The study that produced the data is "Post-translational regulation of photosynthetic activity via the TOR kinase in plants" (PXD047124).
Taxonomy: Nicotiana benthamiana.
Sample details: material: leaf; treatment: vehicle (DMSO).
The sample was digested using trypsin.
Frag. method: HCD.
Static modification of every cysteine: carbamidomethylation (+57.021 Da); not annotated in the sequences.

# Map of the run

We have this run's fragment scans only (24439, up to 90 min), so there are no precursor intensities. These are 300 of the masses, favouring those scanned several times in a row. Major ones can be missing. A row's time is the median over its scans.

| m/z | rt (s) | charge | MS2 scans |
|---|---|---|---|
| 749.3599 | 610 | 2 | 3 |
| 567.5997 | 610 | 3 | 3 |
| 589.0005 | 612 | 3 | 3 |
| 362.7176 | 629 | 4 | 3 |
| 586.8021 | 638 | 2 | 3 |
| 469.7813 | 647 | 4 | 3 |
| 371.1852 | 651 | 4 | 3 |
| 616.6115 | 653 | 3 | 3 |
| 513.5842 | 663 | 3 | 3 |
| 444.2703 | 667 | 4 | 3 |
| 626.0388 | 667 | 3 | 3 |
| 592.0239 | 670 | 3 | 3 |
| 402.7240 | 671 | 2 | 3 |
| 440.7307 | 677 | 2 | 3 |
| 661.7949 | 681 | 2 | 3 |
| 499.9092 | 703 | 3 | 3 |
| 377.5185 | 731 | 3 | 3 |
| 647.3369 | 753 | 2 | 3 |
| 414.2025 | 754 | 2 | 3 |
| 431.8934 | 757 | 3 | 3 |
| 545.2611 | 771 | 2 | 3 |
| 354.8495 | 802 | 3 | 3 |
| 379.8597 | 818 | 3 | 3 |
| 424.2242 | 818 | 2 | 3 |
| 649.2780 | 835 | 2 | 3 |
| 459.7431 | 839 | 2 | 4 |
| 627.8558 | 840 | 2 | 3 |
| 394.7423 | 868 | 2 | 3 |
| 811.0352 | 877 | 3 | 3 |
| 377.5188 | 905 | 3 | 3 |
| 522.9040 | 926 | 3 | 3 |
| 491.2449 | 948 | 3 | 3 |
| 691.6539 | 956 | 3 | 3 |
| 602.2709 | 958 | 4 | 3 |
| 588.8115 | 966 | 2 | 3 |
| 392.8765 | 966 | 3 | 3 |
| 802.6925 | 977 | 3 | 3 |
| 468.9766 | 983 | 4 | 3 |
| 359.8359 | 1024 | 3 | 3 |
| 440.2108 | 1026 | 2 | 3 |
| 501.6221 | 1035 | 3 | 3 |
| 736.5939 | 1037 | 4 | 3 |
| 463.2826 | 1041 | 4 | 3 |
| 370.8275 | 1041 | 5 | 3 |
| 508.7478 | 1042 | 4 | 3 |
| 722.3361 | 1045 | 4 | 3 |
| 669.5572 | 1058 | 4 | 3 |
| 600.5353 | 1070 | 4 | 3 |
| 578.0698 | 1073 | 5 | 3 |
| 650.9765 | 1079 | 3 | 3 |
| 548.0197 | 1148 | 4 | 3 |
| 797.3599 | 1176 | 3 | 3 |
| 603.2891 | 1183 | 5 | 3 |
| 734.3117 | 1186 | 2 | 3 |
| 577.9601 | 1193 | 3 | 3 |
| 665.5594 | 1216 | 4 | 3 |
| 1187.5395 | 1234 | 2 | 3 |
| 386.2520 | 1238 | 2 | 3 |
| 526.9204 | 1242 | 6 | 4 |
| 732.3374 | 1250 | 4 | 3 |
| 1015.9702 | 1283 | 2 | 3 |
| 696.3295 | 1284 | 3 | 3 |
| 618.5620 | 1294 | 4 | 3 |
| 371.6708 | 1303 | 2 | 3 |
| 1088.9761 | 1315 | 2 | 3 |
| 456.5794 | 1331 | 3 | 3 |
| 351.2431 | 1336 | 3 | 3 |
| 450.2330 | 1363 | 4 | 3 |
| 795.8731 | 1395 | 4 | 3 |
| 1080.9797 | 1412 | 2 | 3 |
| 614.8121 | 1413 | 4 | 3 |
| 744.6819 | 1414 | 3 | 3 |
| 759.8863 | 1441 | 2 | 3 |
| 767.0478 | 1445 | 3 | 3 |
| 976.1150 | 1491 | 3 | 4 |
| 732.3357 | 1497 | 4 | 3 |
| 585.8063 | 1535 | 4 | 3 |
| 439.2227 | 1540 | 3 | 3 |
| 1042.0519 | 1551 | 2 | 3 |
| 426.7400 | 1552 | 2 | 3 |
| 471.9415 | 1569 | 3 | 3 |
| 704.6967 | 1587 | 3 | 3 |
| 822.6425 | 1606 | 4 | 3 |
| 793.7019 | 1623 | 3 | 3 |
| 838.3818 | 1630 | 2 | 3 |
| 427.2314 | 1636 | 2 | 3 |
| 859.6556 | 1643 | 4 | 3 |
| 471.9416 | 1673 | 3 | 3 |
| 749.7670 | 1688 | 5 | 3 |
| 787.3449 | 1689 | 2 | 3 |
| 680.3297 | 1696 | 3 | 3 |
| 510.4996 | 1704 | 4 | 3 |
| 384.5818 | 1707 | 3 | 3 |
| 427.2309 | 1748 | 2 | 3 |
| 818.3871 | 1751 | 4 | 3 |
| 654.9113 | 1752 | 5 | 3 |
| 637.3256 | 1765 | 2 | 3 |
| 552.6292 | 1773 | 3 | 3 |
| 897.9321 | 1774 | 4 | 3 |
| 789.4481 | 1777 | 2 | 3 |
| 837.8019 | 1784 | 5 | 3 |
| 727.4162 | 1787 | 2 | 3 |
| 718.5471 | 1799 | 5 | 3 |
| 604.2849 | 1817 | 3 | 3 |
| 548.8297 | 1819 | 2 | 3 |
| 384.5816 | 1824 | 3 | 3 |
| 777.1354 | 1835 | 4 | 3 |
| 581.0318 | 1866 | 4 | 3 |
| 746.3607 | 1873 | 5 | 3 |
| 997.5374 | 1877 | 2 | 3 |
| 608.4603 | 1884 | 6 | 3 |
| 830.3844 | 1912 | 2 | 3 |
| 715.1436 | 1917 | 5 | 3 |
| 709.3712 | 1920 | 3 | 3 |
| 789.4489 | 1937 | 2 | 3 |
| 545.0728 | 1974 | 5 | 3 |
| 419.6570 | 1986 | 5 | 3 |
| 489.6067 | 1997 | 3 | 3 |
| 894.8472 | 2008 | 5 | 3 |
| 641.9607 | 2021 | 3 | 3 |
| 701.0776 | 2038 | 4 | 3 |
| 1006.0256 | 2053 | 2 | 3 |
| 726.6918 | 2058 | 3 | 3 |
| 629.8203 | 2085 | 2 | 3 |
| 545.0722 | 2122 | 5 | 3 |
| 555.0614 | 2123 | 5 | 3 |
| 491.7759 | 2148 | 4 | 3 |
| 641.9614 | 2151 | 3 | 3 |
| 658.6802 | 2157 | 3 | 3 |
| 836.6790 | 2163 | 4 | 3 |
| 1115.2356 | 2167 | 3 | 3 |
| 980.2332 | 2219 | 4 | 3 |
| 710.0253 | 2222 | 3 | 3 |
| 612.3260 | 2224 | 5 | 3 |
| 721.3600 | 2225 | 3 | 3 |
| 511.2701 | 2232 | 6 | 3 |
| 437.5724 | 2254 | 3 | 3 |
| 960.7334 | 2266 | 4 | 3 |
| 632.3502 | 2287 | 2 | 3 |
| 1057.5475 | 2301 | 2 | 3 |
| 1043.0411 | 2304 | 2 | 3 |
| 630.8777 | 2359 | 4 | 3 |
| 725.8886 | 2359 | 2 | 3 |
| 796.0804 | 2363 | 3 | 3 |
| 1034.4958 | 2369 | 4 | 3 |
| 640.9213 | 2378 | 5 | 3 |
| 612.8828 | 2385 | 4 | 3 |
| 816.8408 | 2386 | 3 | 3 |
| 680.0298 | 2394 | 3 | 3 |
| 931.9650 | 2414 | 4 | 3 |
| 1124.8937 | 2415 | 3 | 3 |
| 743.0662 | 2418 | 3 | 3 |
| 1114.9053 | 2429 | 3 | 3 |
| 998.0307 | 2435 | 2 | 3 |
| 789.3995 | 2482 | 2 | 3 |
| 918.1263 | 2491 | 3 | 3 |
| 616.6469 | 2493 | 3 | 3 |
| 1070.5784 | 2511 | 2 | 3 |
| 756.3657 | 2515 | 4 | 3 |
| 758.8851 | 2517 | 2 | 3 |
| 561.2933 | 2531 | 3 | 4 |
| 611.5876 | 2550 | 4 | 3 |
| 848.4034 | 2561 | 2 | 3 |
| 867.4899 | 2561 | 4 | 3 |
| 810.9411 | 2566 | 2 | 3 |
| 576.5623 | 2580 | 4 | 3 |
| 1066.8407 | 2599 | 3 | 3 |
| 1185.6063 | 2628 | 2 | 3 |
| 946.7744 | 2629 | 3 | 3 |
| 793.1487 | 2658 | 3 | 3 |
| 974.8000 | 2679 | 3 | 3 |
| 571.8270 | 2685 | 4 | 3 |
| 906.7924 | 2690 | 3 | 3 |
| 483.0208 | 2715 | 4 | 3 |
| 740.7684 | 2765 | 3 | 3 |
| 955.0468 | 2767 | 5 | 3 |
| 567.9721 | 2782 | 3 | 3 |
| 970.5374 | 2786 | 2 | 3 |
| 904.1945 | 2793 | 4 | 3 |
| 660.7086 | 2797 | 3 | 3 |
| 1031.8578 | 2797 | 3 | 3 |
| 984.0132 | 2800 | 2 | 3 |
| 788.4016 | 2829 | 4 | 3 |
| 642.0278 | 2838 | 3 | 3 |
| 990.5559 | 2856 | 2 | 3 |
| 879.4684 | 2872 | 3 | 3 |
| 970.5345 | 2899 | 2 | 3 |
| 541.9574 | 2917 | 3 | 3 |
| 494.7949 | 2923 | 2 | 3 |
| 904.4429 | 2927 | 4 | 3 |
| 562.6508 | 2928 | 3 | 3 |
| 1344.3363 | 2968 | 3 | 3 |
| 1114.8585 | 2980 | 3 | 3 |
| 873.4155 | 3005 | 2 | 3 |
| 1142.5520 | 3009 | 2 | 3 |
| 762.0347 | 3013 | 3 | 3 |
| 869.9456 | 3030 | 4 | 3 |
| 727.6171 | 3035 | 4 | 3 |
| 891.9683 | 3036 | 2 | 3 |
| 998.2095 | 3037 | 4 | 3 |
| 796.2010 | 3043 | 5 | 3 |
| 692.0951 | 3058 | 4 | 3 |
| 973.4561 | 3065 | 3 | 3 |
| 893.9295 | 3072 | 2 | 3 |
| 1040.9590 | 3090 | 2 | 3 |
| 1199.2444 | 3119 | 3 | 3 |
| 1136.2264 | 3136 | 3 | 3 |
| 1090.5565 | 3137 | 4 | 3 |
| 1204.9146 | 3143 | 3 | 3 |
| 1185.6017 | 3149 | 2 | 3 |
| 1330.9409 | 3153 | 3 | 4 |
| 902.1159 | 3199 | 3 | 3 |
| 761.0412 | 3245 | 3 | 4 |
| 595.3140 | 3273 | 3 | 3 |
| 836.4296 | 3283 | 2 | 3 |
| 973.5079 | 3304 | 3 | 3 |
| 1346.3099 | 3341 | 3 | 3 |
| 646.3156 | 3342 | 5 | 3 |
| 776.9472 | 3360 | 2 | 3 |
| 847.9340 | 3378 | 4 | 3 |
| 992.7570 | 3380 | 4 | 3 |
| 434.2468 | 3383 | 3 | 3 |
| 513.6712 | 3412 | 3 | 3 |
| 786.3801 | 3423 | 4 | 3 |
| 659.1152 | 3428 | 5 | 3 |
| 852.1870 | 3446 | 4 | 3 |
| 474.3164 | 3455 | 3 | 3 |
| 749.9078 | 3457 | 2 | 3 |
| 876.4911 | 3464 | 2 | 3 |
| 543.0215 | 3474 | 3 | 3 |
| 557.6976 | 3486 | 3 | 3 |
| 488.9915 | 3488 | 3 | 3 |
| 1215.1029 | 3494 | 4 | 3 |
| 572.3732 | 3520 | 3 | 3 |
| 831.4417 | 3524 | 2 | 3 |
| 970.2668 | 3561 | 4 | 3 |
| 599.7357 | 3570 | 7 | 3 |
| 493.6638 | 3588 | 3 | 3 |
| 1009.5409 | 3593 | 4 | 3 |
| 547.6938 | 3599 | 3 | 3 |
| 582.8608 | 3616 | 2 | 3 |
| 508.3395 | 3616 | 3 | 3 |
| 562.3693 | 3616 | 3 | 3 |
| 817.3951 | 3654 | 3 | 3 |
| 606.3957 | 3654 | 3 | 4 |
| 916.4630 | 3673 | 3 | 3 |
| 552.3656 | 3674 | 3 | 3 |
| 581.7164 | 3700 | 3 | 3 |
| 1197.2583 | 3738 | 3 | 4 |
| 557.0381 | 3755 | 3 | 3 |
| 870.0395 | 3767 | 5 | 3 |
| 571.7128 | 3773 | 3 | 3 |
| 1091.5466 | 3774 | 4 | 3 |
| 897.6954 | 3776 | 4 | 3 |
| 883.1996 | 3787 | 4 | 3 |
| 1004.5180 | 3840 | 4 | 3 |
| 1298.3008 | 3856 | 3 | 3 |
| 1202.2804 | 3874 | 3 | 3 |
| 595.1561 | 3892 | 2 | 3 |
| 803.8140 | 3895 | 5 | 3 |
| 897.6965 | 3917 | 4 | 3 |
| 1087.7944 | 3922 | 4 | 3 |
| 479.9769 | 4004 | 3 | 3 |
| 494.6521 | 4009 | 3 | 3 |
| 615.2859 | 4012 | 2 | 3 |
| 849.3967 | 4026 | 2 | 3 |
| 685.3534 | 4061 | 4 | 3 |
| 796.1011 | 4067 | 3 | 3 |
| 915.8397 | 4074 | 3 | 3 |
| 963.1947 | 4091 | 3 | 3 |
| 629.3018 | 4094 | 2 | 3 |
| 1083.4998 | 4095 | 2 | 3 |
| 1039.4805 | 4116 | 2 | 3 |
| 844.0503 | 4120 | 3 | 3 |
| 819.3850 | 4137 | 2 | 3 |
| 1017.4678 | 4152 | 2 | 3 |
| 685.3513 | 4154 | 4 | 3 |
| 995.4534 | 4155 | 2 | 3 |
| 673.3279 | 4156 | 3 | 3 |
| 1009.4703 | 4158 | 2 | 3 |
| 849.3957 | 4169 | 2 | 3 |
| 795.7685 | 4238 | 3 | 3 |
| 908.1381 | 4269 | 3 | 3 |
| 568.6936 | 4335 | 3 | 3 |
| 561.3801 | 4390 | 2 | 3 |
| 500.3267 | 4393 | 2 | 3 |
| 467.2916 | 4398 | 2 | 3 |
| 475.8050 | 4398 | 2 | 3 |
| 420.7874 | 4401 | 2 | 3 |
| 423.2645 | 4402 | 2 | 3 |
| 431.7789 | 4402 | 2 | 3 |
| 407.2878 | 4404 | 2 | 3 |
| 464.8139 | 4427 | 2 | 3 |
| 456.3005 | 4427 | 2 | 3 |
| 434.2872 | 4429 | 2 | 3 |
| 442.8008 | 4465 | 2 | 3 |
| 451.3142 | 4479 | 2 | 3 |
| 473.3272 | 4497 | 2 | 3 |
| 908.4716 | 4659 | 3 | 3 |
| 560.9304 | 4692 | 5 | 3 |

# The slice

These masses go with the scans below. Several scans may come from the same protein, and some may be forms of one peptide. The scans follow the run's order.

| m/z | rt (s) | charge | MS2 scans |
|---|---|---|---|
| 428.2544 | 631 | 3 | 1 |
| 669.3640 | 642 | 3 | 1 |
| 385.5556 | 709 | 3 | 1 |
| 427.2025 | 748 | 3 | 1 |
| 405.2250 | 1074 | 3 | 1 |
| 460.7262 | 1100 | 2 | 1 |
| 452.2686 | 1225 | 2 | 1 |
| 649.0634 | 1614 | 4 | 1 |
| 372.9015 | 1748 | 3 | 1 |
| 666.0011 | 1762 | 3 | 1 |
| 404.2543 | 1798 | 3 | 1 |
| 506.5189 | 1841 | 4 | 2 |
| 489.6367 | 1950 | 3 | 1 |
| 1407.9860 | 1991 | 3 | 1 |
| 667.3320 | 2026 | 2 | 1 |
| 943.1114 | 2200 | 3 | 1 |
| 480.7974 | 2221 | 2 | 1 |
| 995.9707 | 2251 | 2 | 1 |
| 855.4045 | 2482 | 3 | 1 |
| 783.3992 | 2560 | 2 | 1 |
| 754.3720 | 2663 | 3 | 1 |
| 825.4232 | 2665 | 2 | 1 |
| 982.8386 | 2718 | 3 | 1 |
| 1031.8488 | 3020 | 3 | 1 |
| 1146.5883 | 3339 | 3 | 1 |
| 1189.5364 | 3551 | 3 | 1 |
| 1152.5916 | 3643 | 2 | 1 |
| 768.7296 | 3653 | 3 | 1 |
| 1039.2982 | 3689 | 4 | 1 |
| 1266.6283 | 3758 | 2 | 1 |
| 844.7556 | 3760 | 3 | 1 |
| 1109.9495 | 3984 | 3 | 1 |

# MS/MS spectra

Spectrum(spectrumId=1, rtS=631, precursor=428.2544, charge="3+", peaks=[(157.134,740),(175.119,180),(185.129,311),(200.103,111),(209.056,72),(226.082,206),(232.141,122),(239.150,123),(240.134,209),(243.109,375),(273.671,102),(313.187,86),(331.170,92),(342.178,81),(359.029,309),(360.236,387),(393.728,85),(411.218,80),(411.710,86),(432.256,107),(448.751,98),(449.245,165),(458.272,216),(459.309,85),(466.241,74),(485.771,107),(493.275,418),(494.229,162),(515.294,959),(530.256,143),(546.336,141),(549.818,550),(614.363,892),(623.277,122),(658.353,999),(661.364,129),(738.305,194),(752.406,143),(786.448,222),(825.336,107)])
Peak annotations: 432.256: y3, 658.353: y5, 786.448: y6, 393.728: y6++, 493.275: y8++, 549.818: y9++, 185.129: b2, 448.751: y7-H2O++, 449.245: y7-NH3++, 157.134: a2, 313.187: int. LAQ
Sequence: ALLAQKPEERK (prob. 0.99)

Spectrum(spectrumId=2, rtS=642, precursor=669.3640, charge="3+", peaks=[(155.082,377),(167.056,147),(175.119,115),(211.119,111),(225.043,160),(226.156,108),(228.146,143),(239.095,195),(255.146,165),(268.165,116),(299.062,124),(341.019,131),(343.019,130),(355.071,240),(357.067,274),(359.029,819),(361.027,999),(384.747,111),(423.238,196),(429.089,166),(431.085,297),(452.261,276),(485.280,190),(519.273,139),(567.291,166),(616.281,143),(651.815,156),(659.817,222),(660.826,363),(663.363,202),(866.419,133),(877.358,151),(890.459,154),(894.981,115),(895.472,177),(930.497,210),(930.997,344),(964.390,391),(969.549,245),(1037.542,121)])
Peak annotations: 969.549: y10, 485.280: y10++, 228.146: b2, 1037.542: b9, 519.273: b9++, 894.981: b17++, 930.497: b18++, 211.119: b2-NH3, 663.363: precursor-H2O+++, 930.997: b18++ M+1
Sequence: ARPKPQTEEPIGREGAAAK (prob. 0.60)

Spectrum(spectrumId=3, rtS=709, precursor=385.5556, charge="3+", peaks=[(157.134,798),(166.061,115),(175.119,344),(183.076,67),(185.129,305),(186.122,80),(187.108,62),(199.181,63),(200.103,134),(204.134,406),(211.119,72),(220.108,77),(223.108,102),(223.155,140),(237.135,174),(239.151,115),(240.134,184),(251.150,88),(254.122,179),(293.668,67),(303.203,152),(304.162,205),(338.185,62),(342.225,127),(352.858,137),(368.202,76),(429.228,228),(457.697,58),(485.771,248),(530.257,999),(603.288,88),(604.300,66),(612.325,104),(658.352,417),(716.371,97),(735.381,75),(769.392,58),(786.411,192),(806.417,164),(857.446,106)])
Compared with scan 1, this peptide measures about 128.10 Da lighter. The peaks in common include scan 1's b2. Moved by the same mass, divided by the ion's charge: scan 1's y3 to 304.162 (y2 here), y5 to 530.257 (y4 here), y6 to 658.352 (y5 here), y8++ to 429.228 (y7++ here), y9++ to 485.771 (y8++ here).
Peak annotations: 175.119: y1, 304.162: y2, 530.257: y4, 658.352: y5, 786.411: y6, 857.446: y7, 429.228: y7++, 485.771: y8++, 185.129: b2, 769.392: y6-NH3, 157.134: a2, 200.103: int. AQ
Sequence: ALLAQKPEER (prob. 0.99)

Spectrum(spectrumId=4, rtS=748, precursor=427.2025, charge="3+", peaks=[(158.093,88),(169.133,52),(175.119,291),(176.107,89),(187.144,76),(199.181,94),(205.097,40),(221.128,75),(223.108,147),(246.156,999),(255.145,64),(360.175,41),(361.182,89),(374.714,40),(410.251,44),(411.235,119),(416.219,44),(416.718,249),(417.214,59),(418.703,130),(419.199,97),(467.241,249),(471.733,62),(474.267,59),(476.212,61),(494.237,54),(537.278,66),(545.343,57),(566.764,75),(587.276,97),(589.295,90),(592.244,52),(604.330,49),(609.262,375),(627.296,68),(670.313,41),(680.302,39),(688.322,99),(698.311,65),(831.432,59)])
Peak annotations: 175.119: y1, 474.267: y4, 589.295: y5, 831.432: y8, 416.219: y8++, 566.764: y11++, 205.097: b2, 158.093: y1-NH3, 471.733: y9-H2O++
Sequence: FGDEGGKDGLER (prob. 0.99)

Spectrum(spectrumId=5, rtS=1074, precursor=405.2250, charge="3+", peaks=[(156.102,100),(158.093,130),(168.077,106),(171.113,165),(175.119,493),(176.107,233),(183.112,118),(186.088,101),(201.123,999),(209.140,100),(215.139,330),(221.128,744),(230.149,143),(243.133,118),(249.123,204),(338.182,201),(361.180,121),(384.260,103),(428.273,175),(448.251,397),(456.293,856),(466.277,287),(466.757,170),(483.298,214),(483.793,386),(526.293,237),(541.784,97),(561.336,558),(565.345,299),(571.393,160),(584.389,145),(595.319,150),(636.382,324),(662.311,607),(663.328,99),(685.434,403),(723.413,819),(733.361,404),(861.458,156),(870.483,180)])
Peak annotations: 466.277: y3, 565.345: y4, 636.382: y5, 723.413: y6, 870.483: y7, 243.133: b2, 541.784: y9-H2O++, 215.139: a2
Sequence: LETFSAVYRK (prob. 0.99)

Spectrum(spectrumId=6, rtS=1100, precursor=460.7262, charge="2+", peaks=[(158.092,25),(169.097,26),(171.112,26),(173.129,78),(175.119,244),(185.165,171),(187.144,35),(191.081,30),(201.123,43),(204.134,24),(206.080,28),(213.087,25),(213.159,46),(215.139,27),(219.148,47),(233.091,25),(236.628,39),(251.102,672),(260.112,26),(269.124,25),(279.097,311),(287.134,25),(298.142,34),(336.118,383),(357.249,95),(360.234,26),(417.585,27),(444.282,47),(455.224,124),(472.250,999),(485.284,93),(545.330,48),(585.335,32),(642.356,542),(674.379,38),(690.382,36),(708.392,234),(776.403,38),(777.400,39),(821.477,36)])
Peak annotations: 175.119: y1, 472.250: y4, 236.628: y4++, 585.335: y5, 642.356: y6, 279.097: b2, 336.118: b3, 158.092: y1-NH3, 287.134: y2-NH3, 455.224: y4-NH3, 251.102: a2, 169.097: int. PA, 171.112: int. GI, 298.142: int. PAE
Sequence: DYGIPAER (prob. 0.95)

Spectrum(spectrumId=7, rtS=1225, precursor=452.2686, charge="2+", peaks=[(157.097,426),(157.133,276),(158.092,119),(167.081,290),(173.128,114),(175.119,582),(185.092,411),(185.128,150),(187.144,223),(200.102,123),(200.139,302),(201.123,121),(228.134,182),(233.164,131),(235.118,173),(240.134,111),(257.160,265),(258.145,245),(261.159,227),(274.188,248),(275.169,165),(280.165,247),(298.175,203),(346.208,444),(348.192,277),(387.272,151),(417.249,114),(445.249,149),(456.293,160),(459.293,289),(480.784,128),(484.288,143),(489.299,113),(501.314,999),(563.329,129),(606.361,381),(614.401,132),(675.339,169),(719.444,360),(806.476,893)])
Peak annotations: 275.169: y2, 346.208: y3, 459.293: y4, 606.361: y5, 719.444: y6, 806.476: y7, 185.092: b2, 298.175: b3, 445.249: b4, 257.160: y2-H2O, 258.145: y2-NH3, 167.081: b2-H2O, 280.165: b3-H2O, 157.097: a2, 417.249: a4, 157.133: int. IA-CO, 173.128: int. SL-CO, 185.128: int. IA, 200.102: int. AQ, 201.123: int. SL, 233.164: int. LF-CO, 261.159: int. LF, 348.192: int. SLF
Sequence: PSLFIAQK (prob. 0.99)

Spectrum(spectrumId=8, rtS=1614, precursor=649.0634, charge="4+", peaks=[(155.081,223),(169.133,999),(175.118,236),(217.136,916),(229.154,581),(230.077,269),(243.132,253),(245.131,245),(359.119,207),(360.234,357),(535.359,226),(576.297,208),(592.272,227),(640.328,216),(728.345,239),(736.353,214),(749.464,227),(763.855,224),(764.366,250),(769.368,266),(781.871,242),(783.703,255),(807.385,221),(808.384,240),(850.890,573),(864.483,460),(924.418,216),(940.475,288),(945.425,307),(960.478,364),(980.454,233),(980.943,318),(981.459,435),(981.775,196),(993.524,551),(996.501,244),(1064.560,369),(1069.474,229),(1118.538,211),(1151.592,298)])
Peak annotations: 535.359: y4, 749.464: y6, 864.483: y7, 993.524: y8, 1064.560: y9, 1151.592: y10, 576.297: y10++, 960.478: y17++, 783.703: y21+++, 245.131: b2, 217.136: a2, 359.119: int. NDE, 640.328: int. PKGELD
Sequence: IMNDEAPKGELDESAEDDVFLKK (prob. 0.90)

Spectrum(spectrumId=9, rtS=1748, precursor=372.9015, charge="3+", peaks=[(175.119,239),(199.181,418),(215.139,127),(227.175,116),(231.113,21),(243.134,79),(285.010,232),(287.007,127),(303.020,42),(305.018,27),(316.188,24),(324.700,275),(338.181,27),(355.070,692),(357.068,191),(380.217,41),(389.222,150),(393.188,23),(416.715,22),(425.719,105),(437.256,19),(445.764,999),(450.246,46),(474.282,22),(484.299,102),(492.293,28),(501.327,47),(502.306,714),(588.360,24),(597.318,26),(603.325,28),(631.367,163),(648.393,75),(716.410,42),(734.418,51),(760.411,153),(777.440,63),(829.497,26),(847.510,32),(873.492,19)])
Peak annotations: 175.119: y1, 501.327: y4, 648.393: y5, 324.700: y5++, 777.440: y6, 389.222: y6++, 445.764: y7++, 502.306: y8++, 227.175: b2, 484.299: y4-NH3, 631.367: y5-NH3, 316.188: y5-NH3++, 760.411: y6-NH3, 380.217: y6-H2O++, 873.492: y7-NH3, 199.181: a2, 215.139: int. LE-CO, 243.134: int. LE, 474.282: int. FGLR
Sequence: ILLEFGLRR (prob. 0.70); LLLEFGLRR (prob. 0.30)
The sequence fits with Ile and with Leu.

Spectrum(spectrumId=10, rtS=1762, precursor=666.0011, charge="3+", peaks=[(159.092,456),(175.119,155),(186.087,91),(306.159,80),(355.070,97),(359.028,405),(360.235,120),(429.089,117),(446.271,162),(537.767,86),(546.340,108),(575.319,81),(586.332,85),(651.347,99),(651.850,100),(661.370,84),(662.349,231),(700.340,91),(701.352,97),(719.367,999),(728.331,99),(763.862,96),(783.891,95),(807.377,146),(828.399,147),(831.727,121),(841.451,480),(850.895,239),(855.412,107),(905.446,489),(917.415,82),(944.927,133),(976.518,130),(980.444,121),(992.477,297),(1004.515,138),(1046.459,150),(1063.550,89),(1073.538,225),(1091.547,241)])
Peak annotations: 175.119: y1, 446.271: y4, 575.319: y5, 662.349: y6, 719.367: y7, 905.446: y8, 992.477: y9, 841.451: b8, 1004.515: b9, 1091.547: b10, 701.352: y7-H2O, 1073.538: b10-H2O, 537.767: b10-NH3++, 976.518: a9, 1063.550: a10, 159.092: W immonium
Sequence: ALRLDTGNYSWGSEAVTR (prob. 0.99)

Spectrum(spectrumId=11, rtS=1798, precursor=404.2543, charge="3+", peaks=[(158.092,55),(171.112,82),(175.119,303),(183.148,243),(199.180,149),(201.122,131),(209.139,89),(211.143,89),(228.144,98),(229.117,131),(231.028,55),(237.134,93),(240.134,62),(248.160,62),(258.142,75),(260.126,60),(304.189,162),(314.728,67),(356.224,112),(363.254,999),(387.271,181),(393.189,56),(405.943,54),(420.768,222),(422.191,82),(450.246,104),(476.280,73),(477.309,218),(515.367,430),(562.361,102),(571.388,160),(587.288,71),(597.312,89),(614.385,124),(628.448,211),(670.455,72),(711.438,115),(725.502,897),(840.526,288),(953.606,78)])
Peak annotations: 175.119: y1, 387.271: y3, 515.367: y4, 628.448: y5, 314.728: y5++, 725.502: y6, 363.254: y6++, 840.526: y7, 420.768: y7++, 953.606: y8, 477.309: y8++, 562.361: y10++, 258.142: b3, 158.092: y1-NH3, 240.134: b3-H2O, 171.112: int. GI, 183.148: int. PL-CO, 201.122: int. ID-CO, 211.143: int. PL, 229.117: int. ID
Sequence: SGIIDPLKVIR (prob. 0.99)

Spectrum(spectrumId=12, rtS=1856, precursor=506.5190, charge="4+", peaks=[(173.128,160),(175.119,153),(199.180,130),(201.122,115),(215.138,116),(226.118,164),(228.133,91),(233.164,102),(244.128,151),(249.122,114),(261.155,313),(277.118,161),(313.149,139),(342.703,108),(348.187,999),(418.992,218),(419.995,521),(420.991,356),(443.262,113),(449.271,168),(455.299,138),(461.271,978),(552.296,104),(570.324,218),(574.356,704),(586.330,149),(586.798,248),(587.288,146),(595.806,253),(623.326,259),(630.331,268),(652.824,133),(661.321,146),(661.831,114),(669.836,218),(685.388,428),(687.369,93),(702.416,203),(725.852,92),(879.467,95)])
Peak annotations: 261.155: y2, 348.187: y3, 461.271: y4, 574.356: y5, 702.416: y6, 455.299: b4, 570.324: b5, 552.296: b9++, 595.806: b10++, 661.321: b11++, 244.128: y2-NH3, 443.262: y4-H2O, 685.388: y6-NH3, 342.703: y6-H2O++, 586.798: b10-H2O++, 587.288: b10-NH3++, 173.128: int. LS-CO, 201.122: int. LS, 228.133: int. NL, 249.122: int. EF-CO, 277.118: int. EF
Sequence: KVNLDKEFESMQLLSNK (prob. 0.99)

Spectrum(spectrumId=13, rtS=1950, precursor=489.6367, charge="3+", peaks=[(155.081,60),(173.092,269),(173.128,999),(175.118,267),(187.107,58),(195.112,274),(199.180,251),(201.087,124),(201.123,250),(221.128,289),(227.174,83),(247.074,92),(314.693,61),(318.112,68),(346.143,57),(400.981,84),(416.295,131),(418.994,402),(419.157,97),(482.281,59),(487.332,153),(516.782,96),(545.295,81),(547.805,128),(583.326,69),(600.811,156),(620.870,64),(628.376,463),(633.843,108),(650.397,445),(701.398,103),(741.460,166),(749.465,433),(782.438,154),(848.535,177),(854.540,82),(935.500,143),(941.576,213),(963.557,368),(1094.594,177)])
Peak annotations: 175.118: y1, 416.295: y3, 628.376: y5, 314.693: y5++, 741.460: y6, 854.540: y7, 941.576: y8, 620.870: y11++, 227.174: b2, 199.180: a2
Sequence: LLAEVSLLPDKIR (prob. 0.99)
Probable second peptide in the scan: TVTAMDVVYALKR, 3+, precursor 489.61. Ions: 201.123: b2, 487.332: y4, 650.397: y5, 749.465: y6, 848.535: y7, 963.557: y8, 1094.594: y9

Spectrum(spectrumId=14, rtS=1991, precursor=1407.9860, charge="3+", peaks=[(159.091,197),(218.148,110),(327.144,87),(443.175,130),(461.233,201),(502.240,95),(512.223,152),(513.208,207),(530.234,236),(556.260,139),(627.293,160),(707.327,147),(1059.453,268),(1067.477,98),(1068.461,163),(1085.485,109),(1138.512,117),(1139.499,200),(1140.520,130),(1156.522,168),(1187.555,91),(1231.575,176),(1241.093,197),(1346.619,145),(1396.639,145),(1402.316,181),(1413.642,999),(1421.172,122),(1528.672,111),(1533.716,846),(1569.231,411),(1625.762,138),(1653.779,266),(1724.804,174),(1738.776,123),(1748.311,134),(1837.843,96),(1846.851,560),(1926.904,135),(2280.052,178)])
Peak annotations: 218.148: y2, 461.233: y5, 1059.453: y11, 1187.555: y12, 1413.642: y14, 707.327: y14++, 1528.672: y15, 1241.093: y24++, 1533.716: y29++, 1569.231: y30++, 1625.762: y31++, 1846.851: y35++, 530.234: b5, 627.293: b6, 1085.485: b10, 1156.522: b11, 1837.843: y35-H2O++, 512.223: b5-H2O, 513.208: b5-NH3, 1067.477: b10-H2O, 1068.461: b10-NH3, 1138.512: b11-H2O, 1139.499: b11-NH3, 502.240: a5, 1402.316: precursor-NH3+++, 443.175: int. PTDE, 556.260: int. PTDEI, 159.091: W immonium
Sequence: ANWGTPTDEIAPETEEPVTEGEKIVDPEKPAGEEDAGDAK (prob. 0.90)

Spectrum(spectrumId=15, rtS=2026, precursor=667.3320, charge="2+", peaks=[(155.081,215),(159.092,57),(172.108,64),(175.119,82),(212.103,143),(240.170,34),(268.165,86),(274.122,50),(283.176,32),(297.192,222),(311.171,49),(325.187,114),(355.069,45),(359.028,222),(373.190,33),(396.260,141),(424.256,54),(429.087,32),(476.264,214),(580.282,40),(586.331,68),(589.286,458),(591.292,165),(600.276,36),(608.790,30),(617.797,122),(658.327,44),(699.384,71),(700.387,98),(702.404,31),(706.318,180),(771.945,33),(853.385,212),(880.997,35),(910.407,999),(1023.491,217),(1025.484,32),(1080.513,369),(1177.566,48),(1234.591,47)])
Peak annotations: 175.119: y1, 476.264: y4, 591.292: y5, 706.318: y6, 853.385: y7, 910.407: y8, 1023.491: y9, 1080.513: y10, 1177.566: y11, 589.286: y11++, 1234.591: y12, 617.797: y12++, 311.171: b4, 424.256: b5, 580.282: y11-H2O++, 608.790: y12-H2O++, 283.176: a4, 396.260: a5, 658.327: precursor-H2O++, 155.081: int. GP, 212.103: int. GPG, 268.165: int. PGL, 325.187: int. GPGL
Sequence: VGPGLGFDDGLMR (prob. 0.99)

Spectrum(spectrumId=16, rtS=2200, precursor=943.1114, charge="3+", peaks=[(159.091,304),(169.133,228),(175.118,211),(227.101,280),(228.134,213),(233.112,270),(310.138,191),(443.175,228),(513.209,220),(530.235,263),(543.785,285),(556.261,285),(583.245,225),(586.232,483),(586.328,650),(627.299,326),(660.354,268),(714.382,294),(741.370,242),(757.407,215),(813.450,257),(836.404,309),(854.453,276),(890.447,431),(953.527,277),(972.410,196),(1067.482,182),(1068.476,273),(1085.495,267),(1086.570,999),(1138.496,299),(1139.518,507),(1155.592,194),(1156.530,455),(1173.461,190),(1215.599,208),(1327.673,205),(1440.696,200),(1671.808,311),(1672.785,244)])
Against scan 14, this peptide measures about 1394.62 Da lighter. Recurring here: scan 14's b5, b6, b10 and b11. Shifted by that mass, divided by the ion's charge: scan 14's y24++ to 543.785 (y10++ here), y29++ to 836.404 (y15++ here).
Peak annotations: 233.112: y2, 660.354: y6, 890.447: y8, 1086.570: y10, 543.785: y10++, 1215.599: y11, 1671.808: y15, 836.404: y15++, 530.235: b5, 627.299: b6, 972.410: b9, 1085.495: b10, 1156.530: b11, 513.209: b5-NH3, 1067.482: b10-H2O, 1068.476: b10-NH3, 1138.496: b11-H2O, 1139.518: b11-NH3, 227.101: int. PE, 443.175: int. PTDE, 556.261: int. PTDEI, 159.091: W immonium
Sequence: ANWGTPTDEIAPETEEPVTEGEKIVD (prob. 0.90)

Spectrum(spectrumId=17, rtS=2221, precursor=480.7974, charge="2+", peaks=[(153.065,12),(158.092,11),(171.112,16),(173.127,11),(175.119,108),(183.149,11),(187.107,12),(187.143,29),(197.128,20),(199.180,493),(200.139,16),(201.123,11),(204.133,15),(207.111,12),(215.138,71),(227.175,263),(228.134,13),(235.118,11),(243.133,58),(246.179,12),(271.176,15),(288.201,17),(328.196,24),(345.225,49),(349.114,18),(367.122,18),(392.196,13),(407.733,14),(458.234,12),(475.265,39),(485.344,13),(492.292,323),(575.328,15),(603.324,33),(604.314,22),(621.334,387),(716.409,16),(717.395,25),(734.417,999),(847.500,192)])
Peak annotations: 175.119: y1, 288.201: y2, 345.225: y3, 492.292: y4, 621.334: y5, 734.417: y6, 847.500: y7, 227.175: b2, 158.092: y1-NH3, 271.176: y2-NH3, 328.196: y3-NH3, 475.265: y4-NH3, 603.324: y5-H2O, 716.409: y6-H2O, 717.395: y6-NH3, 199.180: a2, 171.112: int. GL, 215.138: int. LE-CO, 243.133: int. LE
Sequence: ILLEFGLR (prob. 0.70); LLLEFGLR (prob. 0.30)
The sequence fits with Ile and with Leu.

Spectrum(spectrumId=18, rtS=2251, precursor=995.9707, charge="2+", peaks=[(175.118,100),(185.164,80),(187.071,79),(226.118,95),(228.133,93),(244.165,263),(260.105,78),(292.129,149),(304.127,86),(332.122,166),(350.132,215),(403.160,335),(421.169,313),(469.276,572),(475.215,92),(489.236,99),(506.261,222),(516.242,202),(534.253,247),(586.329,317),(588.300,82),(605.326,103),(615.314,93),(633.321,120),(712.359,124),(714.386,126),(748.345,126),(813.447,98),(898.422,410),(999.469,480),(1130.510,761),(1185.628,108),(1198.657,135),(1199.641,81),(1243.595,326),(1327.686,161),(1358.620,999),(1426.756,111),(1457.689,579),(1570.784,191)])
Peak annotations: 244.165: y2, 469.276: y4, 712.359: y6, 898.422: y8, 999.469: y9, 1130.510: y10, 1243.595: y11, 1358.620: y12, 1457.689: y13, 1570.784: y14, 187.071: b2, 350.132: b3, 421.169: b4, 534.253: b5, 633.321: b6, 748.345: b7, 332.122: b3-H2O, 403.160: b4-H2O, 516.242: b5-H2O, 615.314: b6-H2O, 506.261: a5, 605.326: a6, 226.118: int. PQ, 292.129: int. GYA
Sequence: EGYALVDIMTGENEPQPK (prob. 0.99)

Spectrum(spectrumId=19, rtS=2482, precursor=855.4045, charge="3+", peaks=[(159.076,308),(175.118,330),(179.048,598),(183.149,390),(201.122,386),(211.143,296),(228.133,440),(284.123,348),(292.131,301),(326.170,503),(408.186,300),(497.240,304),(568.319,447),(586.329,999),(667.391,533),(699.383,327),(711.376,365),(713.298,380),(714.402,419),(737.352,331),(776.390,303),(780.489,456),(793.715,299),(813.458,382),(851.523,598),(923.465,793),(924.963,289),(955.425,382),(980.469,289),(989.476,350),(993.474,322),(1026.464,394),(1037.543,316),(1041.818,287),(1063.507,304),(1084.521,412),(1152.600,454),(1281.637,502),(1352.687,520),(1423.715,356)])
Peak annotations: 568.319: y5, 667.391: y6, 851.523: y8, 1152.600: y11, 1281.637: y12, 1352.687: y13, 1423.715: y14, 1084.521: y20++, 284.123: b3, 159.076: a2, 326.170: int. PLD, 713.298: int. PLDEEE
Sequence: DAPLDEEEIEAAEDDAALVNHIGK (prob. 0.90)

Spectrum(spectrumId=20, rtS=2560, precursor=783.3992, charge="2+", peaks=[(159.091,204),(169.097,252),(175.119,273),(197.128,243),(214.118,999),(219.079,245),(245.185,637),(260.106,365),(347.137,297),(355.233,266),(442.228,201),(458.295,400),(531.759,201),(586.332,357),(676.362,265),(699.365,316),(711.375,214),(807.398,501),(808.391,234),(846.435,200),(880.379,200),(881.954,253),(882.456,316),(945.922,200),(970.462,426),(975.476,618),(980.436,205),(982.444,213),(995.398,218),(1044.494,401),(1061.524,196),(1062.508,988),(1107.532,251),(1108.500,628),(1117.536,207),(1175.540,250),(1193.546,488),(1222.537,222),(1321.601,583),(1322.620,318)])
Peak annotations: 245.185: y2, 214.118: b2, 442.228: b4, 699.365: b6, 846.435: b7, 975.476: b8, 1062.508: b9, 531.759: b9++, 1193.546: b10, 1321.601: b11, 355.233: y3-H2O, 1107.532: y9-NH3, 1044.494: b9-H2O, 1175.540: b10-H2O, 219.079: int. SM, 260.106: int. MQ, 347.137: int. SMQ
Sequence: VNLDKEFESMQLL (prob. 0.99)

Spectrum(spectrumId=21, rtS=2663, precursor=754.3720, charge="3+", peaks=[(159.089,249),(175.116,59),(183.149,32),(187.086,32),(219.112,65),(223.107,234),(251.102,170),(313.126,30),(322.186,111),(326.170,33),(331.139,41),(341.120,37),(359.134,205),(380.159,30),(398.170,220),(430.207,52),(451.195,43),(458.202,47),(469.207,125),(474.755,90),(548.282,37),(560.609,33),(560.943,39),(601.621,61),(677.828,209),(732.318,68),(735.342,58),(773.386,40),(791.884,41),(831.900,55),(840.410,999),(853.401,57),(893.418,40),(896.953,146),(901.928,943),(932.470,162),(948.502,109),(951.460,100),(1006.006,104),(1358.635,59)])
Peak annotations: 175.116: y1, 322.186: y2, 548.282: y4, 948.502: y7, 474.755: y7++, 677.828: y10++, 735.342: y11++, 791.884: y12++, 840.410: y13++, 896.953: y14++, 932.470: y15++, 1006.006: y16++, 251.102: b2, 398.170: b3, 469.207: b4, 831.900: y13-NH3++, 380.159: b3-H2O, 451.195: b4-H2O, 223.107: a2, 219.112: int. FA, 326.170: int. PLD, 732.318: int. PLDYQD
Sequence: SYFALPLDYQDFPRPEFR (prob. 0.99)

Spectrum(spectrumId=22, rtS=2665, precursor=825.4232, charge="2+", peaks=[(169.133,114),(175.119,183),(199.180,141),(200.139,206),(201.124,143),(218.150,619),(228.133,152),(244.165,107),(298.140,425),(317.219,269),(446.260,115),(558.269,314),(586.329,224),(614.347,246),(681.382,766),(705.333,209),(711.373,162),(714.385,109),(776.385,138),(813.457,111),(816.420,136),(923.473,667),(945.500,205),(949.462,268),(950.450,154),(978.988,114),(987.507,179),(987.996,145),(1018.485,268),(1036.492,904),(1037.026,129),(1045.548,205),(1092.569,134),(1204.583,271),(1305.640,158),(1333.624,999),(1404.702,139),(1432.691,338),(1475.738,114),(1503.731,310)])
Peak annotations: 218.150: y2, 317.219: y3, 446.260: y4, 614.347: y6, 945.500: y9, 1092.569: y10, 681.382: y12++, 558.269: b4, 705.333: b5, 949.462: b7, 1036.492: b8, 1204.583: b10, 1333.624: b11, 1432.691: b12, 1503.731: b13, 200.139: y2-H2O, 201.124: y2-NH3, 1018.485: b8-H2O, 1404.702: a12, 1475.738: a13, 816.420: precursor-H2O++, 298.140: int. PAE
Sequence: [+42.0106]-MDLRFPFSPAEVAK (prob. 0.99)

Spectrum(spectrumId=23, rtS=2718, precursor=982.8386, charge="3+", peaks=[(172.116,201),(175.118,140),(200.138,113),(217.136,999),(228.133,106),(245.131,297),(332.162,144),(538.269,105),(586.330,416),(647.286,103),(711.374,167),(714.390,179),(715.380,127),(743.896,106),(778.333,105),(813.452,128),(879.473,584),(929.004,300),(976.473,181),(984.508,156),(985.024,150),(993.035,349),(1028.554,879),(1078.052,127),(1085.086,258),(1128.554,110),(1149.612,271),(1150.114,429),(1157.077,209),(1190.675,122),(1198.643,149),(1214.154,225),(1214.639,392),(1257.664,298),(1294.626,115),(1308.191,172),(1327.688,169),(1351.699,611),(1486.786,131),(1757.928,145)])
Peak annotations: 1486.786: y14, 743.896: y14++, 1757.928: y17, 879.473: y17++, 929.004: y18++, 993.035: y19++, 1028.554: y20++, 1085.086: y21++, 1149.612: y22++, 1214.154: y23++, 1257.664: y24++, 1308.191: y25++, 1351.699: y26++, 245.131: b2, 332.162: b3, 778.333: b7, 200.138: y2-H2O, 984.508: y19-NH3++, 217.136: a2, 228.133: int. QV, 1150.114: y22++ M+1
Sequence: MISTSEEIAQVGTISANGEREIGELIAK (prob. 0.90)

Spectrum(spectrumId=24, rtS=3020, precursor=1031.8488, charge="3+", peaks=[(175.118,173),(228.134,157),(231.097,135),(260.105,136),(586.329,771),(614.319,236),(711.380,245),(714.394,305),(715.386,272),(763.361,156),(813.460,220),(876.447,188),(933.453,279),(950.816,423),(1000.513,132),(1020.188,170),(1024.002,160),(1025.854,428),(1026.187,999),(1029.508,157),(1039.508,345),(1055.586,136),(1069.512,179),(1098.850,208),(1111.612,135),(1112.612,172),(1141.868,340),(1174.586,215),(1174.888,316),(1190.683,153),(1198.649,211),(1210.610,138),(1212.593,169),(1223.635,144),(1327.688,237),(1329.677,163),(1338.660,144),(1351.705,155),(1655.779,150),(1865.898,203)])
Peak annotations: 763.361: y6, 876.447: y7, 1039.508: y8, 1223.635: y10, 1655.779: y15, 1865.898: y17, 933.453: y17++, 614.319: b6, 1210.610: b12-H2O, 1025.854: precursor-H2O+++, 1026.187: precursor-NH3+++
Sequence: GVTENIMLGQ[+0.9840]LAPIGTGGCALYLNEEMLK (prob. 0.40); GVTENIMLGQLAPIGTGGCALYLNEEMLK picked at isotope +1 (prob. 0.25); GVTEN[+0.9840]IMLGQLAPIGTGGCALYLNEEMLK (prob. 0.20)
A deamidated peptide is hard to tell from a heavier isotope of the unmodified one.

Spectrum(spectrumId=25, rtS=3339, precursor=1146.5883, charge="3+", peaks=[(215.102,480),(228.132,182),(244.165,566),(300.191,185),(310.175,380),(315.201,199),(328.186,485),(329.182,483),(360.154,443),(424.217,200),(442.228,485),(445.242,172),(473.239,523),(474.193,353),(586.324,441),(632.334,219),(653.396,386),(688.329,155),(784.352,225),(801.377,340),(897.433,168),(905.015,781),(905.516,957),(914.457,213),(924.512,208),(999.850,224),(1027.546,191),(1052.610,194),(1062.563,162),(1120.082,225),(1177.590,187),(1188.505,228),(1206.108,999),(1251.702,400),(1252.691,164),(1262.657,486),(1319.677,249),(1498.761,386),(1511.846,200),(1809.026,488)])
Peak annotations: 244.165: y2, 315.201: y3, 653.396: y7, 924.512: y10, 1052.610: y11, 1251.702: y13, 1511.846: y15, 1809.026: y18, 905.015: y18++, 1062.563: y21++, 1120.082: y22++, 1177.590: y23++, 1206.108: y24++, 1262.657: y25++, 1498.761: y29++, 215.102: b2, 328.186: b3, 442.228: b4, 801.377: b7, 914.457: b8, 1027.546: b9, 310.175: b3-H2O, 424.217: b4-H2O, 784.352: b7-NH3, 897.433: b8-NH3, 300.191: a3, 228.132: int. LN, 329.182: int. TLN, 360.154: int. PFD, 445.242: int. PSLF, 473.239: int. PFDL, 586.324: int. PFDLL, 905.516: y18++ M+1
Sequence: [+42.0106]-ATLNPFDLLGDDAEDPSLFIAQKEAAPVAAAPK (prob. 0.99)

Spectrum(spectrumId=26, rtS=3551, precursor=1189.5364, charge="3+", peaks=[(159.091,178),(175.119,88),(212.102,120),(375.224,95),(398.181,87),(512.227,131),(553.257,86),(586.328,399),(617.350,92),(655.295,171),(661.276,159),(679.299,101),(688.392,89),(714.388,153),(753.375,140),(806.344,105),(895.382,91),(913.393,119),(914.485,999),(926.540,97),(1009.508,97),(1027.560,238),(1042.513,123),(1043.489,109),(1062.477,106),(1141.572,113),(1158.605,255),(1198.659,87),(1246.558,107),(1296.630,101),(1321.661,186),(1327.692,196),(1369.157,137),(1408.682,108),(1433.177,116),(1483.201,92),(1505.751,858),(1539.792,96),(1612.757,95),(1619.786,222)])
Peak annotations: 375.224: y3, 617.350: y5, 688.392: y6, 914.485: y8, 1027.560: y9, 1158.605: y10, 1321.661: y11, 1408.682: y12, 1505.751: y13, 753.375: y13++, 1619.786: y14, 679.299: b6, 913.393: b8, 1141.572: y10-NH3, 661.276: b6-H2O, 895.382: b8-H2O, 212.102: int. NP, 398.181: int. WNP, 655.295: int. PEAIED, 159.091: W immonium
Sequence: STFDDLYAYEIDDPN[+0.9840]WNPSYMLPEAIEDLK picked at isotope +1 (prob. 0.50); STFDDLYAYEIDDPNWNPSYMLPEAIEDLK picked at isotope +2 (prob. 0.25); STFDDLYAYEIDDPNWN[+0.9840]PSYMLPEAIEDLK picked at isotope +1 (prob. 0.10)
A deamidated peptide is hard to tell from a heavier isotope of the unmodified one.

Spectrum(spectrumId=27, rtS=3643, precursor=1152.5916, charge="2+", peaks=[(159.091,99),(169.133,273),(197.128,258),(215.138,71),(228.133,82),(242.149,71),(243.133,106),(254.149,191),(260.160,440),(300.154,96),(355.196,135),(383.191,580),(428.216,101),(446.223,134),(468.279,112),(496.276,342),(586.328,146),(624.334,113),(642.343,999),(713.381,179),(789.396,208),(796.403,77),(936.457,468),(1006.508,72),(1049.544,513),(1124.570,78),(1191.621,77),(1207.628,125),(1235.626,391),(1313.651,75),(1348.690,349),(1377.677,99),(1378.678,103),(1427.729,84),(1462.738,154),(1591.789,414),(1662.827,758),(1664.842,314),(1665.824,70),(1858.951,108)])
Peak annotations: 260.160: y2, 446.223: y4, 642.343: y6, 713.381: y7, 789.396: b6, 936.457: b7, 1049.544: b8, 1235.626: b9, 1462.738: b11, 1591.789: b12, 796.403: b12++, 1662.827: b13, 1858.951: b15, 242.149: y2-H2O, 243.133: y2-NH3, 428.216: y4-H2O, 624.334: y6-H2O, 1207.628: a9, 169.133: int. PV-CO, 197.128: int. PV, 228.133: int. LN, 254.149: int. PVG, 300.154: int. GEL, 383.191: int. PVGE, 496.276: int. PVGEL, 159.091: W immonium
Sequence: LYDFIHFLWLNEAPVGELQ (prob. 0.99)

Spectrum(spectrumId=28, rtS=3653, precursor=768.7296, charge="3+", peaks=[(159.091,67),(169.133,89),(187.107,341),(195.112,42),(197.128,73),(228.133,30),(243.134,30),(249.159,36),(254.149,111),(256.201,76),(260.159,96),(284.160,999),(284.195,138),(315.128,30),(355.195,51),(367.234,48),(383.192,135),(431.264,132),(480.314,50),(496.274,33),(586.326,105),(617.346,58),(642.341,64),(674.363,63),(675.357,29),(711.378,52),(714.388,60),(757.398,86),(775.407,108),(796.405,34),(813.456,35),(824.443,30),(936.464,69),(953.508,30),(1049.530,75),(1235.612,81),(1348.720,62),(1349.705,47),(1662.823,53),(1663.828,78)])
The same neutral mass as scan 27, at another charge and at about the same time. The peaks in common include that scan's b7, b8, b9, b12++, b13, y2 and y6.
Peak annotations: 260.159: y2, 642.341: y6, 936.464: b7, 1049.530: b8, 1235.612: b9, 1348.720: b10, 796.405: b12++, 1662.823: b13, 243.134: y2-NH3, 249.159: a2, 159.091: W immonium, 1663.828: b13 M+1
Sequence: LYDFIHFLWLNEAPVGELQ (prob. 0.90)

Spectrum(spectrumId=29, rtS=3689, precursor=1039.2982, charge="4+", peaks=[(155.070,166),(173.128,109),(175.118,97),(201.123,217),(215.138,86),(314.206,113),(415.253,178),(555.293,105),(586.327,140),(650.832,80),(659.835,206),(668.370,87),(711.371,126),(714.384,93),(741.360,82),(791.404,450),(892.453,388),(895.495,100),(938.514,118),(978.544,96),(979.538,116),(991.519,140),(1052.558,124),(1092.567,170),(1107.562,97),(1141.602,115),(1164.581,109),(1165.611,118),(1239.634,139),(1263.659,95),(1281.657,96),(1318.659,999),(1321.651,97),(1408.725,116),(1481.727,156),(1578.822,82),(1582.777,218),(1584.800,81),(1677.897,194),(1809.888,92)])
Peak annotations: 175.118: y1, 791.404: y6, 892.453: y7, 991.519: y8, 1092.567: y9, 1318.659: y11, 659.835: y11++, 1481.727: y12, 741.360: y12++, 1582.777: y13, 1809.888: y15, 201.123: b2, 314.206: b3, 415.253: b4, 938.514: b9, 1052.558: b10, 1408.725: b13, 1578.822: b15, 1677.897: b16, 650.832: y11-H2O++, 1263.659: b12-NH3, 173.128: a2, 215.138: int. IT, 555.293: int. PWSIA, 668.370: int. PWSIAL
Sequence: TVITPDPTINIDQLGVPWSIALNLTYPETVTPYNIER (prob. 0.90)

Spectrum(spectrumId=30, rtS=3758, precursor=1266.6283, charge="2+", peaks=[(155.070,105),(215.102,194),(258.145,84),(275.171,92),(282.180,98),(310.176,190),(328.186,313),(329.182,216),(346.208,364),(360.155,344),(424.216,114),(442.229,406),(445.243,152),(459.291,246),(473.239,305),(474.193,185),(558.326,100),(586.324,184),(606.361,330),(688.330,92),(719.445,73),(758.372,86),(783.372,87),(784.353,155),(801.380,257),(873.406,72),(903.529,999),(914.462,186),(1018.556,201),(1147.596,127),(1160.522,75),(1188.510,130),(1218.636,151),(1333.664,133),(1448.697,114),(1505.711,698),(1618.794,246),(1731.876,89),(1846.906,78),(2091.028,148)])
Relative to scan 25, the neutral mass is about 905.50 Da lighter. Shared peaks include that scan's b2, b3, b4, b7 and b8. Shifted by that mass: scan 25's y13 to 346.208 (y3 here), y18 to 903.529 (y8 here).
Peak annotations: 275.171: y2, 346.208: y3, 459.291: y4, 606.361: y5, 719.445: y6, 903.529: y8, 1018.556: y9, 1147.596: y10, 1218.636: y11, 1333.664: y12, 1448.697: y13, 1505.711: y14, 1618.794: y15, 1731.876: y16, 1846.906: y17, 2091.028: y19, 215.102: b2, 328.186: b3, 442.229: b4, 801.380: b7, 914.462: b8, 258.145: y2-NH3, 329.182: y3-NH3, 310.176: b3-H2O, 424.216: b4-H2O, 783.372: b7-H2O, 784.353: b7-NH3, 360.155: int. PFD, 445.243: int. PSLF, 473.239: int. PFDL, 558.326: int. PSLFI, 586.324: int. PFDLL
Sequence: [+42.0106]-ATLNPFDLLGDDAEDPSLFIAQK (prob. 0.99)

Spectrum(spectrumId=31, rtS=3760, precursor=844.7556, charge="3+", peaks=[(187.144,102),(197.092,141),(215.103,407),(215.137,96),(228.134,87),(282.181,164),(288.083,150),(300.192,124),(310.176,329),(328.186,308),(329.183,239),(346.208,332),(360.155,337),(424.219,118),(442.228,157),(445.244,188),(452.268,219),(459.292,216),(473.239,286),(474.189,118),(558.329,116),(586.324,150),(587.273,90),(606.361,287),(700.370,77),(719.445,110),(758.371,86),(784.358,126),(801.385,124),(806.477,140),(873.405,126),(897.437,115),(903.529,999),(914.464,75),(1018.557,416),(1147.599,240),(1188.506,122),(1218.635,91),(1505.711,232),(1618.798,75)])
Same neutral mass as scan 30, at another charge and at about the same time. Shared peaks include that scan's y5, y6, y8, y9, y10, y11, y14 and y15.
Peak annotations: 346.208: y3, 459.292: y4, 606.361: y5, 719.445: y6, 806.477: y7, 903.529: y8, 452.268: y8++, 1018.557: y9, 1147.599: y10, 1218.635: y11, 1505.711: y14, 1618.798: y15, 215.103: b2, 328.186: b3, 442.228: b4, 801.385: b7, 914.464: b8, 329.183: y3-NH3, 197.092: b2-H2O, 310.176: b3-H2O, 424.219: b4-H2O, 784.358: b7-NH3, 897.437: b8-NH3, 300.192: a3, 187.144: int. TL-CO, 215.137: int. TL, 228.134: int. LN, 288.083: int. GDD, 360.155: int. PFD, 445.244: int. PSLF, 473.239: int. PFDL, 558.329: int. PSLFI, 586.324: int. PFDLL
Sequence: [+42.0106]-ATLNPFDLLGDDAEDPSLFIAQK (prob. 0.99)

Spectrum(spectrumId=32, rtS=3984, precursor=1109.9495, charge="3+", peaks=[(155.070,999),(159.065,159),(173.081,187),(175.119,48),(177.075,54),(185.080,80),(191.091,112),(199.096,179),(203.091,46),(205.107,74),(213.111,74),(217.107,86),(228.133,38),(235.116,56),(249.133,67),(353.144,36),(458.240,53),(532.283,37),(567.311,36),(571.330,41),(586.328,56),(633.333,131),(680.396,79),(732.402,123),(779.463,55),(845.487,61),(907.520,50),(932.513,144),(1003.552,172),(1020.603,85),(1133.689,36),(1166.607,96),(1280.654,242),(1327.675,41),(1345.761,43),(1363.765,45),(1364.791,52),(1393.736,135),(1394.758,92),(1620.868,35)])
Peak annotations: 175.119: y1, 532.283: y5, 633.333: y6, 732.402: y7, 845.487: y8, 932.513: y9, 1003.552: y10, 1166.607: y11, 1280.654: y12, 1393.736: y13, 1620.868: y15, 680.396: b7, 779.463: b8, 907.520: b9, 1020.603: b10, 1133.689: b11, 1363.765: b13, 1345.761: b13-H2O, 458.240: int. PFVN
Sequence: IEGPIAVVQLLETPFVNLINYASLVTTNAAR picked at isotope +1 (prob. 0.98)

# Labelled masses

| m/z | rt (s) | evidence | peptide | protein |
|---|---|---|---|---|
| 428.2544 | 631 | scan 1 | ALLAQKPEERK | Plasminogen activator inhibitor 1 RNA-binding protein-like (A0A1U7VJK4) |
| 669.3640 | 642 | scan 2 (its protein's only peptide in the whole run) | ARPKPQTEEPIGREGAAAK (uncertain) | RIN4, if the peptide is right (rests on one peptide) |
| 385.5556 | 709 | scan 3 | ALLAQKPEER | Plasminogen activator inhibitor 1 RNA-binding protein-like (A0A1U7VJK4) |
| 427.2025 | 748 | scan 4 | FGDEGGKDGLER | Uncharacterized protein LOC104232798 (A0A1U7X3W6) |
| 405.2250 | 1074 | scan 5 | LETFSAVYRK | 40S ribosomal protein S7 (A0A1U7XDX1) |
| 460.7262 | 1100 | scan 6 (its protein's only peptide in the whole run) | DYGIPAER | Protease Do-like 2, chloroplastic (A0A1U7W3W5) (rests on one peptide) |
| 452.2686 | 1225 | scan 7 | PSLFIAQK | Plasminogen activator inhibitor 1 RNA-binding protein-like (A0A1U7VJK4) |
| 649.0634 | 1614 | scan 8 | IMNDEAPKGELDESAEDDVFLKK | DNA-directed RNA polymerase subunit (A0A1U7WNT2) |
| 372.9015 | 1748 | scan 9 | ILLEFGLRR (I or L uncertain) | Nicotinate phosphoribosyltransferase (A0A1U7UXA6) |
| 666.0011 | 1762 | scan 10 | ALRLDTGNYSWGSEAVTR | 40S ribosomal protein S8 (A0A1U7WX54) |
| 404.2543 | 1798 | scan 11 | SGIIDPLKVIR | Chaperonin CPN60-2, mitochondrial-like (A0A1U7V0A8) |
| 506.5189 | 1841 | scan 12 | KVNLDKEFESMQLLSNK | Plasminogen activator inhibitor 1 RNA-binding protein-like (A0A1U7VJK4) |
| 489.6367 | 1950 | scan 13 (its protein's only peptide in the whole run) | LLAEVSLLPDKIR | Uncharacterized protein LOC104216385 (A0A1U7VS27) (rests on one peptide) |
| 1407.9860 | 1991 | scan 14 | ANWGTPTDEIAPETEEPVTEGEKIVDPEKPAGEEDAGDAK | Plasminogen activator inhibitor 1 RNA-binding protein-like (A0A1U7VJK4) |
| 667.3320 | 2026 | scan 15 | VGPGLGFDDGLMR | Uncharacterized protein LOC104232798 (A0A1U7X3W6) |
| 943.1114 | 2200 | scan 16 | ANWGTPTDEIAPETEEPVTEGEKIVD | Plasminogen activator inhibitor 1 RNA-binding protein-like (A0A1U7VJK4) |
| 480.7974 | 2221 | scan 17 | ILLEFGLR (I or L uncertain) | Nicotinate phosphoribosyltransferase (A0A1U7UXA6) |
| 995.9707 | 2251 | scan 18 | EGYALVDIMTGENEPQPK | Nicotinate phosphoribosyltransferase (A0A1U7UXA6) |
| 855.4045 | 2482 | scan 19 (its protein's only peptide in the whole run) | DAPLDEEEIEAAEDDAALVNHIGK | Serine/arginine-rich splicing factor 4 isoform X1 (A0A1U7YIE5) (rests on one peptide) |
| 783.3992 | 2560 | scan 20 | VNLDKEFESMQLL | Plasminogen activator inhibitor 1 RNA-binding protein-like (A0A1U7VJK4) |
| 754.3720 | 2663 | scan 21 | SYFALPLDYQDFPRPEFR | Uncharacterized protein LOC104232798 (A0A1U7X3W6) |
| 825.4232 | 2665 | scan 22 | [+42.0106]-MDLRFPFSPAEVAK | DNA-directed RNA polymerase subunit (A0A1U7WNT2) |
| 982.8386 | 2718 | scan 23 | MISTSEEIAQVGTISANGEREIGELIAK | Chaperonin CPN60-2, mitochondrial-like (A0A1U7V0A8) |
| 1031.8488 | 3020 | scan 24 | GVTENIMLGQ[+0.9840]LAPIGTGGCALYLNEEMLK (uncertain) | DNA-directed RNA polymerase subunit (A0A1U7WNT2) |
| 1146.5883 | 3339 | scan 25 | [+42.0106]-ATLNPFDLLGDDAEDPSLFIAQKEAAPVAAAPK | Plasminogen activator inhibitor 1 RNA-binding protein-like (A0A1U7VJK4) |
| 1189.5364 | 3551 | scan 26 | STFDDLYAYEIDDPN[+0.9840]WNPSYMLPEAIEDLK picked at isotope +1 (uncertain) | DNA-directed RNA polymerase subunit (A0A1U7WNT2) |
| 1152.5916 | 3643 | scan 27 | LYDFIHFLWLNEAPVGELQ | Nicotinate phosphoribosyltransferase (A0A1U7UXA6) |
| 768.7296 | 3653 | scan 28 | LYDFIHFLWLNEAPVGELQ | Nicotinate phosphoribosyltransferase (A0A1U7UXA6) |
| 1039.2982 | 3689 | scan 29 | TVITPDPTINIDQLGVPWSIALNLTYPETVTPYNIER | DNA-directed RNA polymerase subunit (A0A1U7WNT2) |
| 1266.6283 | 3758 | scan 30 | [+42.0106]-ATLNPFDLLGDDAEDPSLFIAQK | Plasminogen activator inhibitor 1 RNA-binding protein-like (A0A1U7VJK4) |
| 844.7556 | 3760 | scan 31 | [+42.0106]-ATLNPFDLLGDDAEDPSLFIAQK | Plasminogen activator inhibitor 1 RNA-binding protein-like (A0A1U7VJK4) |
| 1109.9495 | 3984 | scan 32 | IEGPIAVVQLLETPFVNLINYASLVTTNAAR picked at isotope +1 | Nicotinate phosphoribosyltransferase (A0A1U7UXA6) |

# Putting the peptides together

- Scans 1, 3, 7, 12, 14, 16, 20, 25, 30 and 31: 9 peptides of Plasminogen activator inhibitor 1 RNA-binding protein-like (LOC104217876, A0A1U7VJK4, Nicotiana sylvestris). These scans cover residues 2-34, 182-221 and 254-280 of its 369 residues.
- Scans 4, 15 and 21: 3 peptides of Uncharacterized protein LOC104232798 (LOC104232798, A0A1U7X3W6, Nicotiana sylvestris). These scans cover residues 124-154 and 182-193 of its 506 residues.
- Scans 8, 22, 24, 26 and 29: 5 peptides of DNA-directed RNA polymerase subunit (LOC104226138, A0A1U7WNT2, Nicotiana sylvestris). These scans cover residues 1-14, 361-397, 909-938, 1259-1281 and 1442-1470 of its 1846 residues.
- Scans 9, 17, 18, 27, 28 and 32: 5 peptides of Nicotinate phosphoribosyltransferase (LOC104212996, A0A1U7UXA6, Nicotiana sylvestris). These scans cover residues 136-166, 176-184, 454-471 and 552-570 of its 570 residues.
- Scans 11 and 23: 2 peptides of Chaperonin CPN60-2, mitochondrial-like (LOC104211120, A0A1U7V0A8, Nicotiana sylvestris). These scans cover residues 168-195 and 523-533 of its 573 residues.